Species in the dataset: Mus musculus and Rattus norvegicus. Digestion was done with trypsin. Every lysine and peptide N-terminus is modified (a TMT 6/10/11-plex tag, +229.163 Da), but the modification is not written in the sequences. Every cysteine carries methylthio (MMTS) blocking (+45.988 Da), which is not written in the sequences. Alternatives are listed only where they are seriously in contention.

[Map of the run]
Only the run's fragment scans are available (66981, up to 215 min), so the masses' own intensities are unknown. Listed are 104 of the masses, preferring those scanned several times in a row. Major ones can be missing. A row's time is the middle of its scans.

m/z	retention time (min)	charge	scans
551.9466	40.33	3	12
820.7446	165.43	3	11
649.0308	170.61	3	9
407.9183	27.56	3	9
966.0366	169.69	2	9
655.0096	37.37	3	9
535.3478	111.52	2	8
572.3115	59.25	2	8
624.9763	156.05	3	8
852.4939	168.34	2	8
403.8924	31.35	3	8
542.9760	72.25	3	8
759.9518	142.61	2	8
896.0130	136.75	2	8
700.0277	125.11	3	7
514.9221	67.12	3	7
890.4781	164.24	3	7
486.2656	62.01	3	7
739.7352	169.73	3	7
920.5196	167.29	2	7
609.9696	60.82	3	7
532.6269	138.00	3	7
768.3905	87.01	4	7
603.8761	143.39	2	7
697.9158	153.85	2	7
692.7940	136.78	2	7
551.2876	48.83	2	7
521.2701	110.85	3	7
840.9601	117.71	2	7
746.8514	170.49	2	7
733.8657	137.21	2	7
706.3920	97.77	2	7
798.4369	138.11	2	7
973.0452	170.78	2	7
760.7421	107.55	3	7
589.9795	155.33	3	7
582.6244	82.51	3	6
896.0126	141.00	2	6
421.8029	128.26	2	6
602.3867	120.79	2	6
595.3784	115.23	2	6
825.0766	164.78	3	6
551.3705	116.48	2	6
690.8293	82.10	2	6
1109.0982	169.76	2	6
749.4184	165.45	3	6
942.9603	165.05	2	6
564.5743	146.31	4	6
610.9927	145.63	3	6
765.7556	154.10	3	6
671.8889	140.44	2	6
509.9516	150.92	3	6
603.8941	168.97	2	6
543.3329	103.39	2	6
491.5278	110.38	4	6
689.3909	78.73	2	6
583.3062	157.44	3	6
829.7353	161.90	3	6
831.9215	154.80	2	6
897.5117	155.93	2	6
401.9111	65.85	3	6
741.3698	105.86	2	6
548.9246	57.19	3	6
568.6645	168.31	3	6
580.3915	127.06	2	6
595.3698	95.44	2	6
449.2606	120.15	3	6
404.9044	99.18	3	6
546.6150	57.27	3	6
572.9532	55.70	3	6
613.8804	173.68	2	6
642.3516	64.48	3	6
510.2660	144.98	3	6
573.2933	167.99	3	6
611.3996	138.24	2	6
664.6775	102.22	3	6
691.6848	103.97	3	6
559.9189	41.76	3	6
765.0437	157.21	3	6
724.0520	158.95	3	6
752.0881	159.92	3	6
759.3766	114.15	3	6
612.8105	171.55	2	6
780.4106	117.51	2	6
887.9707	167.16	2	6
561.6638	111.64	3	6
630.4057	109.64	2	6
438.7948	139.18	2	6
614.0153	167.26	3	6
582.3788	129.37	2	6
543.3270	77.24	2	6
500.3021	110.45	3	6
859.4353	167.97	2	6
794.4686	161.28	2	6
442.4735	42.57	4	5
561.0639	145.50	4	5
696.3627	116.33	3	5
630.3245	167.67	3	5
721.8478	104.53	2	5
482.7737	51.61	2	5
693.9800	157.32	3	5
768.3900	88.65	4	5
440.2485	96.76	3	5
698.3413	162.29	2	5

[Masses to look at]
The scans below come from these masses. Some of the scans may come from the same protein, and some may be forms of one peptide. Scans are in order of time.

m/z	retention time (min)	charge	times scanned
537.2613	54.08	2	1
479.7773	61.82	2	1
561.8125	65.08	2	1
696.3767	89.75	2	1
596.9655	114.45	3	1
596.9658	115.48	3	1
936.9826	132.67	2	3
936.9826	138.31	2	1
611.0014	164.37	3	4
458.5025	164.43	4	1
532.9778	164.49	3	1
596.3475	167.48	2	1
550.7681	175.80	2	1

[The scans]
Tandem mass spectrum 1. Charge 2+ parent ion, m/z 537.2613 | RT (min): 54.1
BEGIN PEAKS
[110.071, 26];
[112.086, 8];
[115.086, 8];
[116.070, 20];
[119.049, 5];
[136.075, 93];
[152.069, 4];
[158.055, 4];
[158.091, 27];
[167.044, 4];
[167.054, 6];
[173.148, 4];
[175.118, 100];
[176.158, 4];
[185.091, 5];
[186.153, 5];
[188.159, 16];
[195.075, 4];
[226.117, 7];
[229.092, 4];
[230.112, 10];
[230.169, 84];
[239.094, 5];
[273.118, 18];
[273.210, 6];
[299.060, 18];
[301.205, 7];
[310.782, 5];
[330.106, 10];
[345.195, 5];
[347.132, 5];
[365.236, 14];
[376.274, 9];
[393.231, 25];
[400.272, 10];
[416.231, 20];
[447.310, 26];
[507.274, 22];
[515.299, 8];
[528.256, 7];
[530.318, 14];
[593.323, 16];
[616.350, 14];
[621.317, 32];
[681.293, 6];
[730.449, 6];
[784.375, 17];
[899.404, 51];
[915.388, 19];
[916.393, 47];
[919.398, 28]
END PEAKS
Hits: unknown

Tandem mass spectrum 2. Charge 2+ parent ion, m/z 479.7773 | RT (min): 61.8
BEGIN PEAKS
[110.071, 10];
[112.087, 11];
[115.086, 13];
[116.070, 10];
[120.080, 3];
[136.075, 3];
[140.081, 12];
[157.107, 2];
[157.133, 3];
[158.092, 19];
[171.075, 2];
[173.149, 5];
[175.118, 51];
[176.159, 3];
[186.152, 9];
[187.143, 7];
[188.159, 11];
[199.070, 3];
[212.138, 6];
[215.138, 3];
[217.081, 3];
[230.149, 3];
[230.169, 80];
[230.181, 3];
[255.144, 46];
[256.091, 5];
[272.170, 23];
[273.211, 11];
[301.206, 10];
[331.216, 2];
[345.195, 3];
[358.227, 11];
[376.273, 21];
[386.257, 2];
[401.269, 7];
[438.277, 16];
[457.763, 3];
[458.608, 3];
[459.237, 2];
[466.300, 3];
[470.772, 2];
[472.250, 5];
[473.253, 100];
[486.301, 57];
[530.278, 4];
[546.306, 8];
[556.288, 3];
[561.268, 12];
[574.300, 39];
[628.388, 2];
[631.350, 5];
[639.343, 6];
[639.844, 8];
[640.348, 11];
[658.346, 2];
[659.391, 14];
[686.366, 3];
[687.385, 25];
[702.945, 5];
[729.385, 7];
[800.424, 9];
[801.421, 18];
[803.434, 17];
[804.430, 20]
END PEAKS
Hits:
1) AGDTIPR (99%)
From: Long-chain fatty acid transport protein 1 (Slc27a1, P97849, Rattus norvegicus)
Assigned peaks: b3+ (473.253), intact tag (230.169), y4+ (486.301), y1+ (175.118), y2-NH3+ (255.144), b4+ (574.300), b5+ (687.385), y2+ (272.170), y1-NH3+ (158.092), a5+ (659.391), R-NH3 immonium (112.087), b2+ (358.227), a1+ (273.211), b1+ (301.206), a4+ (546.306), internal-TI-CO (187.143), internal-DT-H2O (199.070), internal-TI (215.138), internal-DT (217.081), b4-H2O+ (556.288), prec-H2O++ (470.772), y6+ (658.346), y1-H2O+ (157.107)

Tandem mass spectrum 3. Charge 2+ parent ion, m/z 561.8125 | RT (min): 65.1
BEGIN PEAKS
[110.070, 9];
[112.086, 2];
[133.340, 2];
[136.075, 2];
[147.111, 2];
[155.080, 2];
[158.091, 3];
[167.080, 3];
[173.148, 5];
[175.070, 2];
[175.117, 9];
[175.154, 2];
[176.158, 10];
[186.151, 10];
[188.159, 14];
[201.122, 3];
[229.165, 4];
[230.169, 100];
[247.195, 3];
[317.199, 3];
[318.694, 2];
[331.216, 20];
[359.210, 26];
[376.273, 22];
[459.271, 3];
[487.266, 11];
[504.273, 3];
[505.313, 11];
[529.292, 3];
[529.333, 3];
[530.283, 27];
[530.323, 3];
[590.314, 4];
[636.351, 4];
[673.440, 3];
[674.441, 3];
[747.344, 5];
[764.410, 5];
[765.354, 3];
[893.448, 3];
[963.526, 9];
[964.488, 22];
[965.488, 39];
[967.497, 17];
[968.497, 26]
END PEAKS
Hits:
1) EGALHGGPR (25%)
2) other (75%)
From: Coiled-coil domain-containing protein 88B (Ccdc88b, Q4QRL3, Mus musculus), if the peptide is right
Assigned peaks: intact tag (230.169), b1+ (359.210), a1+ (331.216), b3+ (487.266), y1+ (175.117), H immonium (110.070), y8+ (764.410), y6+ (636.351), a3+ (459.271), y1-NH3+ (158.091), R-NH3 immonium (112.086)

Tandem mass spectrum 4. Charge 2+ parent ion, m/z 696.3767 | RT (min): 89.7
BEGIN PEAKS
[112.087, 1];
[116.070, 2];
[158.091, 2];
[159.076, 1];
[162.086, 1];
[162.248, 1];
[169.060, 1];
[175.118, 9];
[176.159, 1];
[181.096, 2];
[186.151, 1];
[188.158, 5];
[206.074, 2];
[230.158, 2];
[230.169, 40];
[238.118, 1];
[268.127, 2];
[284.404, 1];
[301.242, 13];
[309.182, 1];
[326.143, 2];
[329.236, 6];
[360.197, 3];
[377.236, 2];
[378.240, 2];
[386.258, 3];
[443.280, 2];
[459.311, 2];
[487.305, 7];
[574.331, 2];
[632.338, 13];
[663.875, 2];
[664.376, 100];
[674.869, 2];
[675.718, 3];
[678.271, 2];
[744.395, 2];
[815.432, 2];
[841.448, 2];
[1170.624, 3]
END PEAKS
Hits:
1) VGTPM(ox)SLTGQR (99%)
From: Transcription initiation factor TFIID subunit 9 (Taf9, Q5BKE0, Rattus norvegicus)
Assigned peaks: prec-CH4SO++ (664.376), intact tag (230.169), a1+ (301.242), y1+ (175.118), b3+ (487.305), b1+ (329.236), b2+ (386.258), y3+ (360.197), a3+ (459.311), y7-CH4SO+ (744.395), y8-CH4SO+ (841.448), y5+ (574.331), y1-NH3+ (158.091), R-NH3 immonium (112.087)

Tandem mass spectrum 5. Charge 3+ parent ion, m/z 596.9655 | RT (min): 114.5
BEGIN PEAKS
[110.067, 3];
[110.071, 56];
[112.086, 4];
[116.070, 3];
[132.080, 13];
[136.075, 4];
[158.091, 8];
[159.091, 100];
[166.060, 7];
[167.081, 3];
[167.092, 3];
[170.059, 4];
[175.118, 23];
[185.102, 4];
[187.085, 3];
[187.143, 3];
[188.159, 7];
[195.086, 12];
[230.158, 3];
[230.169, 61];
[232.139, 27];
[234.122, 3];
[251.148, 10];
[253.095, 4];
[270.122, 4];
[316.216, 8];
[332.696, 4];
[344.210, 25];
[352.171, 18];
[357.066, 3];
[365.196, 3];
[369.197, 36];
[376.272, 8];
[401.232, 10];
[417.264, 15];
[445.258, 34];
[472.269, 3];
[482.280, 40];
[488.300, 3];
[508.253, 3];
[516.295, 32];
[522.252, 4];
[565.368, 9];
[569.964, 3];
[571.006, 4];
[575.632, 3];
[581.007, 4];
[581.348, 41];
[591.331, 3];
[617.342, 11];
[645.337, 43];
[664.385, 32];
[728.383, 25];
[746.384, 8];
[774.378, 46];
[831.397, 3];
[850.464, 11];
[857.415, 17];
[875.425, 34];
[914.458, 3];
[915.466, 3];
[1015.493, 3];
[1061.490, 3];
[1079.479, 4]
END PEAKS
Hits:
1) NTAEETWM(ox)VIHGR (99%)
From: Cytochrome b5 type B (Cyb5b, P04166, Rattus norvegicus)
Assigned peaks: W immonium (159.091), intact tag (230.169), H immonium (110.071), b5+ (774.378), b4+ (645.337), y5+ (581.348), y4+ (482.280), y3+ (369.197), b6+ (875.425), b2+ (445.258), y6-CH4SO+ (664.385), b3+ (516.295), y2+ (232.139), y6+ (728.383), b1+ (344.210), y1+ (175.118), y3-NH3+ (352.171), b6-H2O+ (857.415), a2+ (417.264), internal-HG (195.086), a4+ (617.342), y7-CH4SO+ (850.464), internal-IH (251.148), a5+ (746.384), y1-NH3+ (158.091), a1+ (316.216), R-NH3 immonium (112.086), y3++ (185.102), prec-CH4SO+++ (575.632), y8++ (508.253), y7+ M+1 (915.466), internal-HG-CO (167.092), a3+ (488.300), y7+ (914.458)

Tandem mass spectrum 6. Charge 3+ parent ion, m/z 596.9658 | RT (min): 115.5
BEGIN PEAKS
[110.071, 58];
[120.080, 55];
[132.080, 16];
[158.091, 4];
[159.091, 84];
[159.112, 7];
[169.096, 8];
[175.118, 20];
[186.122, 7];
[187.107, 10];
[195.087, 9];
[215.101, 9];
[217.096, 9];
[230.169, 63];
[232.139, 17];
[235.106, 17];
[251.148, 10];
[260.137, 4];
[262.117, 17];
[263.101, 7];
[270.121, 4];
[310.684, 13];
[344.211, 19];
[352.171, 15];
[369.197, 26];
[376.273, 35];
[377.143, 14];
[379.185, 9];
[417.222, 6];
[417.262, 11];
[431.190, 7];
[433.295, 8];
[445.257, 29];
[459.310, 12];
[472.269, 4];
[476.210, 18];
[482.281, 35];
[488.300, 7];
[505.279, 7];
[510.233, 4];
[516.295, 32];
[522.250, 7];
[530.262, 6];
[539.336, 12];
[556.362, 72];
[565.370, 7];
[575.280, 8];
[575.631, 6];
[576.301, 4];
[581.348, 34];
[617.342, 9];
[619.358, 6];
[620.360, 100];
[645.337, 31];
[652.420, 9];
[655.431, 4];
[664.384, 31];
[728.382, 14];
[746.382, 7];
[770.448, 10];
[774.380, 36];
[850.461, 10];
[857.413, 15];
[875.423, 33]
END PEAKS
Same precursor as scan 5. The peaks in common include scan 5's b5+, b6+, y1+, y2+, y3+, y4+, y5+ and y6+.
Hits:
1) NTAEETWM(ox)VIHGR (99%)
From: Cytochrome b5 type B (Cyb5b, P04166, Rattus norvegicus)
Assigned peaks: W immonium (159.091), intact tag (230.169), H immonium (110.071), b5+ (774.380), y4+ (482.281), y5+ (581.348), b6+ (875.423), b3+ (516.295), y6-CH4SO+ (664.384), b4+ (645.337), b2+ (445.257), y3+ (369.197), y1+ (175.118), b1+ (344.211), y2+ (232.139), y3-NH3+ (352.171), b6-H2O+ (857.413), y6+ (728.382), a2+ (417.262), y7-CH4SO+ (850.461), internal-IH (251.148), a4+ (617.342), internal-HG (195.087), a3+ (488.300), a5+ (746.382), prec-CH4SO+++ (575.631), y1-NH3+ (158.091)

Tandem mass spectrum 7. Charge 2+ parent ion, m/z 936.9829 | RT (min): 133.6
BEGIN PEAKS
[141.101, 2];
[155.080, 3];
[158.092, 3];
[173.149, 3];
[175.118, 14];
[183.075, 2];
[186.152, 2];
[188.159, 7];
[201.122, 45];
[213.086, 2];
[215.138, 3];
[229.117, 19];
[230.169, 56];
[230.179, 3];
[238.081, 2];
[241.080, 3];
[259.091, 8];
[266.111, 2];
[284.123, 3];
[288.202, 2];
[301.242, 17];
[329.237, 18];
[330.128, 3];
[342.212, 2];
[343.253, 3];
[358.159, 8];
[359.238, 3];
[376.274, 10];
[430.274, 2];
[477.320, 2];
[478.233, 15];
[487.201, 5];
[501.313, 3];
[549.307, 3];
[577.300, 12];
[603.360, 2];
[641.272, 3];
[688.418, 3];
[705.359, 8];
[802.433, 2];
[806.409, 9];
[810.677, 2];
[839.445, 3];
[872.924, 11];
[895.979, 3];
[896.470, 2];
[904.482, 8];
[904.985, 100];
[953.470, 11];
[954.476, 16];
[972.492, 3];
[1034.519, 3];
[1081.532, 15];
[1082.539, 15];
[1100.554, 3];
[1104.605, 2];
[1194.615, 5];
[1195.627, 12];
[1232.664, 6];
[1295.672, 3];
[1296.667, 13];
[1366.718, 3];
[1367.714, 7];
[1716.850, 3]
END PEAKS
Hits:
1) VCVQTVESGAM(ox)TK (99%)
From: Isocitrate dehydrogenase [NADP], mitochondrial (Idh2, P56574, Rattus norvegicus)
Assigned peaks: prec-CH4SO++ (904.985), intact tag (230.169), b1+ (329.237), a1+ (301.242), b2+ (478.233), y10+ (1296.667), b3+ (577.300), y1+ (376.274), b5+ (806.409), b4+ (705.359), y10-CH4SO+ (1232.664), a3+ (549.307), y6+ (839.445), b7+ (1034.519), y5-CH4SO+ (688.418), y9-CH4SO+ (1104.605), y2+ (477.320)

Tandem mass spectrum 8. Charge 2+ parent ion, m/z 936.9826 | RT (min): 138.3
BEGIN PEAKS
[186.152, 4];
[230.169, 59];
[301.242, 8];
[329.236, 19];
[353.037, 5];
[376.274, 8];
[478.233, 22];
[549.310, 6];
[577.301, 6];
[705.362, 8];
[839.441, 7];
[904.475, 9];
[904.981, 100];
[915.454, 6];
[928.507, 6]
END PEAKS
Same precursor as scan 7, but 5 min later. Shared peaks include that scan's b1+, b2+, b3+, b4+, y1+ and y6+.
Hits:
1) VCVQTVESGAM(ox)TK (99%)
From: Isocitrate dehydrogenase [NADP], mitochondrial (Idh2, P56574, Rattus norvegicus)
Assigned peaks: prec-CH4SO++ (904.981), intact tag (230.169), b2+ (478.233), b1+ (329.236), b4+ (705.362), a1+ (301.242), y1+ (376.274), y6+ (839.441), b3+ (577.301), a3+ (549.310)

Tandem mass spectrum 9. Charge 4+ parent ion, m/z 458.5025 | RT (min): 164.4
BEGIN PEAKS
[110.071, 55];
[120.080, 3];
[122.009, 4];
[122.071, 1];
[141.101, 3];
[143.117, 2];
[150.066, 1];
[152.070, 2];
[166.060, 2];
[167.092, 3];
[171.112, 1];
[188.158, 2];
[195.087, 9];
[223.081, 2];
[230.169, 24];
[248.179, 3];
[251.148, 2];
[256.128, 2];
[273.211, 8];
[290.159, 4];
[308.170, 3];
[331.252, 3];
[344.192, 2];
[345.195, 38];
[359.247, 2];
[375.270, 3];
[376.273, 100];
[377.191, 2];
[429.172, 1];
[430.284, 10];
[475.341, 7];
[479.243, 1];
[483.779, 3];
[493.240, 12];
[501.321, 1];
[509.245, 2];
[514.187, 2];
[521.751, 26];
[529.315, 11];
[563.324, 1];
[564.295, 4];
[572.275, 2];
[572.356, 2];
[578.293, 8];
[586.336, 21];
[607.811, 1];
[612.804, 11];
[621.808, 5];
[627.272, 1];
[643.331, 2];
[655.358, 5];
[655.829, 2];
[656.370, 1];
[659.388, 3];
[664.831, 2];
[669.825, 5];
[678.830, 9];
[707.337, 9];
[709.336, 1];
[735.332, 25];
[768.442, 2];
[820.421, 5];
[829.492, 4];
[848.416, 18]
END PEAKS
Hits:
1) DLAGCIHGLSNVK (99%)
From: Isocitrate dehydrogenase [NADP], mitochondrial (Idh2, P56574, Rattus norvegicus)
Assigned peaks: y1+ (376.273), H immonium (110.071), b1+ (345.195), b8++ (521.751), b5+ (735.332), intact tag (230.169), b4+ (586.336), b6+ (848.416), b7++ (493.240), b3+ (529.315), b10-H2O++ (612.804), a2+ (430.284), internal-HG (195.087), a5+ (707.337), b11++ (678.830), b9++ (578.293), y2+ (475.341), b10++ (621.808), b11-H2O++ (669.825), a6+ (820.421), y6-NH3+ (829.492), internal-HG-CO (167.092), y4-NH3+ (659.388), y7-NH3++ (483.779), internal-IHG (308.170), y1-NH3+ (359.247), y10-NH3++ (643.331), internal-GL-CO (143.117), internal-IH (251.148), y3-NH3+ (572.356), a3+ (501.321), internal-GL (171.112)

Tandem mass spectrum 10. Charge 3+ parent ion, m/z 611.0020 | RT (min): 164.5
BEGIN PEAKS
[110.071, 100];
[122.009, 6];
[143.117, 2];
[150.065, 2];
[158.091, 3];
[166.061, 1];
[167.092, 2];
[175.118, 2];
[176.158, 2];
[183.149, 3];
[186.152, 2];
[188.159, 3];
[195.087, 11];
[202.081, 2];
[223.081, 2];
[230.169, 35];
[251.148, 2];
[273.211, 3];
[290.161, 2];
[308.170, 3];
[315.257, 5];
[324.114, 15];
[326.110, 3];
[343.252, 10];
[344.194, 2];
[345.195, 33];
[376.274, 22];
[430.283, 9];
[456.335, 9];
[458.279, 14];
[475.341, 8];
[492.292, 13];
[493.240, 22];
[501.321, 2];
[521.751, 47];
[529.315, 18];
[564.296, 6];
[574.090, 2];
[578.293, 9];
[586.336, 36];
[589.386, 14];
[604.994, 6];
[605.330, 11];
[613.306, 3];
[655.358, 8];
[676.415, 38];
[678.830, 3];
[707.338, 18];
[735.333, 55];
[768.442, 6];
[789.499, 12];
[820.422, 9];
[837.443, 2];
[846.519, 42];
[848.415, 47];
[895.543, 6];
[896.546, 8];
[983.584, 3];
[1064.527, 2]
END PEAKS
The same neutral mass as scan 9, in a different charge state and at about the same time. The peaks in common include that scan's b5+, b6+, b7++, b8++, b9++, b11++, y1+ and y2+.
Hits:
1) DLAGCIHGLSNVK (99%)
From: Isocitrate dehydrogenase [NADP], mitochondrial (Idh2, P56574, Rattus norvegicus)
Assigned peaks: H immonium (110.071), b5+ (735.333), b6+ (848.415), b8++ (521.751), y6+ (846.519), y4+ (676.415), b4+ (586.336), intact tag (230.169), b1+ (345.195), y1+ (376.274), b7++ (493.240), a5+ (707.338), b3+ (529.315), b2+ (458.279), y3+ (589.386), y7++ (492.292), y5+ (789.499), prec-NH3+++ (605.330), internal-HG (195.087), a2+ (430.283), b9++ (578.293), a6+ (820.422), y2+ (475.341), prec-H2O+++ (604.994), internal-IHG (308.170), b11++ (678.830), y7+ (983.584), internal-HG-CO (167.092), a3+ (501.321), internal-SN (202.081), internal-IH (251.148)

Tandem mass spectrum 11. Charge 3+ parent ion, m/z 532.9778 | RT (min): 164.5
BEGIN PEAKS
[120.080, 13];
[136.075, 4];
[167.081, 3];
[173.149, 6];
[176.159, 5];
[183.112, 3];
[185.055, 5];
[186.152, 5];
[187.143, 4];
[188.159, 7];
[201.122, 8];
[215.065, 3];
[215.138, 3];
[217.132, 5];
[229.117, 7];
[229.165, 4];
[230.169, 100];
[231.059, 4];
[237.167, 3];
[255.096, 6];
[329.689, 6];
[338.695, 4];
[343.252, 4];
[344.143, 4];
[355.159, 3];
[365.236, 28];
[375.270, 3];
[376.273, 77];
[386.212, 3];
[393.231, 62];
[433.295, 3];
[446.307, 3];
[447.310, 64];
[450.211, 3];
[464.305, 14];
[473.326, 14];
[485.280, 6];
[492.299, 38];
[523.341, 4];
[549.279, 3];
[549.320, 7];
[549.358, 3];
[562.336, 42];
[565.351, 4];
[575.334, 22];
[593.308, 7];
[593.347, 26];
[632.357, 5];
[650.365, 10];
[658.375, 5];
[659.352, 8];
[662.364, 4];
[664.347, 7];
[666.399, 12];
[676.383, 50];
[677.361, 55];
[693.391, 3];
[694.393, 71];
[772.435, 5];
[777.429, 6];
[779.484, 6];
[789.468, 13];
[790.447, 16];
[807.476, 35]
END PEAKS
Hits:
1) YVTTILDDAK (99%)
From: Transcription initiation factor TFIID subunit 9 (Taf9, Q5BKE0, Rattus norvegicus) (or a close relative)
Assigned peaks: intact tag (230.169), y1+ (376.273), b4+ (694.393), y2+ (447.310), b1+ (393.231), y4+ (677.361), b4-H2O+ (676.383), y3+ (562.336), b2+ (492.299), b5+ (807.476), a1+ (365.236), b3+ (593.347), b3-H2O+ (575.334), y5+ (790.447), a2+ (464.305), b5-H2O+ (789.468), a4+ (666.399), y4-H2O+ (659.352), internal-VT (201.122), internal-LD (229.117), a5+ (779.484), y5-H2O+ (772.435), a3+ (565.351), internal-DD (231.059), internal-LDD (344.143), internal-TI-CO (187.143), Y immonium (136.075), internal-TI (215.138), internal-VT-H2O (183.112)

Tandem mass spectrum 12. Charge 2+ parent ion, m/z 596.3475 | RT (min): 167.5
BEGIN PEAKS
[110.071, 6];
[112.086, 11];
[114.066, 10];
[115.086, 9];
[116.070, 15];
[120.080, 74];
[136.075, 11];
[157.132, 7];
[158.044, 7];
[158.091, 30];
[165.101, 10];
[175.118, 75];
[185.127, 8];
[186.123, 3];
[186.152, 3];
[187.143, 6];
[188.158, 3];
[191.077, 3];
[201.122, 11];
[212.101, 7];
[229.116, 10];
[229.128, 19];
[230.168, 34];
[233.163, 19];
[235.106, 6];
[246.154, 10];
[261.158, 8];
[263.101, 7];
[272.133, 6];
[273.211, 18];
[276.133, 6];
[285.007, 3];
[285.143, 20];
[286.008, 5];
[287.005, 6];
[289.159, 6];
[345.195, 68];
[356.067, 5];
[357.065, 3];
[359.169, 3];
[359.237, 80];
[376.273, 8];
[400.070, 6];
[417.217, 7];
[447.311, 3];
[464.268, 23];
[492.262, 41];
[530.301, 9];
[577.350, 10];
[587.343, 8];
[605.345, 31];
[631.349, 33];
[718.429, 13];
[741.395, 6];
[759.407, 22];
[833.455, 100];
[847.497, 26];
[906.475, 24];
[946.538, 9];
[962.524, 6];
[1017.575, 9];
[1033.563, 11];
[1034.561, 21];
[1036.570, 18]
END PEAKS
Hits:
1) DFLLDIAR (99%)
From: Transcription initiation factor TFIID subunit 9 (Taf9, Q5BKE0, Rattus norvegicus) (or a close relative)
Assigned peaks: b5+ (833.455), y3+ (359.237), y1+ (175.118), F immonium (120.080), b1+ (345.195), b2+ (492.262), intact tag (230.168), b3+ (605.345), y1-NH3+ (158.091), y7+ (847.497), a2+ (464.268), y2-NH3+ (229.128), internal-FL-CO (233.163), b4+ (718.429), internal-LD-CO (201.122), R-NH3 immonium (112.086), internal-LD (229.116), a3+ (577.350), y2+ (246.154), b6+ (946.538), b7+ (1017.575), y5+ (587.343), internal-FL (261.158), internal-IA (185.127), internal-IA-CO (157.132)

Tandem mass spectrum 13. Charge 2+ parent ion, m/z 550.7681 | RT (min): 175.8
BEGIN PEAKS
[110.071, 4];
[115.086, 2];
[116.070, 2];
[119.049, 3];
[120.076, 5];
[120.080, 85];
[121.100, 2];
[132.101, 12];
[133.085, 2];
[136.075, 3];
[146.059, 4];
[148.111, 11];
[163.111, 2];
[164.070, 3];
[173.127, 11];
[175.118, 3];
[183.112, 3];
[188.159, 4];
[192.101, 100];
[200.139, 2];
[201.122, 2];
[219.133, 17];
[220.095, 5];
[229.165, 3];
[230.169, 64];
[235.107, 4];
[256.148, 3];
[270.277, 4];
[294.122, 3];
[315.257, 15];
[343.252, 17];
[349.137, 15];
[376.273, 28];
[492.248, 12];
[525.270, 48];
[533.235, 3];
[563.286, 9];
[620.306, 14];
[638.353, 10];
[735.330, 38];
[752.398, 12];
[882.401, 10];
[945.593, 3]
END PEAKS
Hits:
1) ICAGDFSL (99%)
From: Long-chain fatty acid transport protein 1 (Slc27a1, P97849, Rattus norvegicus)
Assigned peaks: F immonium (120.080), intact tag (230.169), b5+ (735.330), y2+ (219.133), b1+ (343.252), a1+ (315.257), b4+ (620.306), b2+ (492.248), y1+ (132.101), b6+ (882.401), b3+ (563.286), y2-H2O+ (201.122)

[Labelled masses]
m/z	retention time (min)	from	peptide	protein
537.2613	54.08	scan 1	unknown	-
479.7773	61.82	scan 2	AGDTIPR	Slc27a1
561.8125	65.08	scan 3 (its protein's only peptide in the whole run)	EGALHGGPR (only a guess)	Ccdc88b, if the peptide is right (rests on one peptide)
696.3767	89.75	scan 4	VGTPM(ox)SLTGQR	Taf9
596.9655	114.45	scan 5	NTAEETWM(ox)VIHGR	Cyb5b
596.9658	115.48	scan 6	NTAEETWM(ox)VIHGR	Cyb5b
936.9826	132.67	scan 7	VCVQTVESGAM(ox)TK	Idh2
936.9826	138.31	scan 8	VCVQTVESGAM(ox)TK	Idh2
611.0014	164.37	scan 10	DLAGCIHGLSNVK	Idh2
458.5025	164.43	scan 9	DLAGCIHGLSNVK	Idh2
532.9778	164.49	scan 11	YVTTILDDAK	Taf9 (or a close relative)
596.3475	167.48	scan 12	DFLLDIAR	Taf9 (or a close relative)
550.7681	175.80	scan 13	ICAGDFSL	Slc27a1

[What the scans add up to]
- Scans 2 and 13: 2 peptides of Long-chain fatty acid transport protein 1 (Slc27a1, P97849, Rattus norvegicus). These scans cover residues 74-80 and 639-646 of its 646 residues.
- Scans 4, 11 and 12: 3 peptides of Transcription initiation factor TFIID subunit 9 (Taf9, Q5BKE0, Rattus norvegicus). These scans cover residues 46-55, 90-97 and 176-186 of its 264 residues. 2 of the peptides could also come from a close relative.
- Scans 7, 8, 9 and 10: 2 peptides of Isocitrate dehydrogenase [NADP], mitochondrial (Idh2, P56574, Rattus norvegicus). These scans cover residues 401-426 of its 452 residues.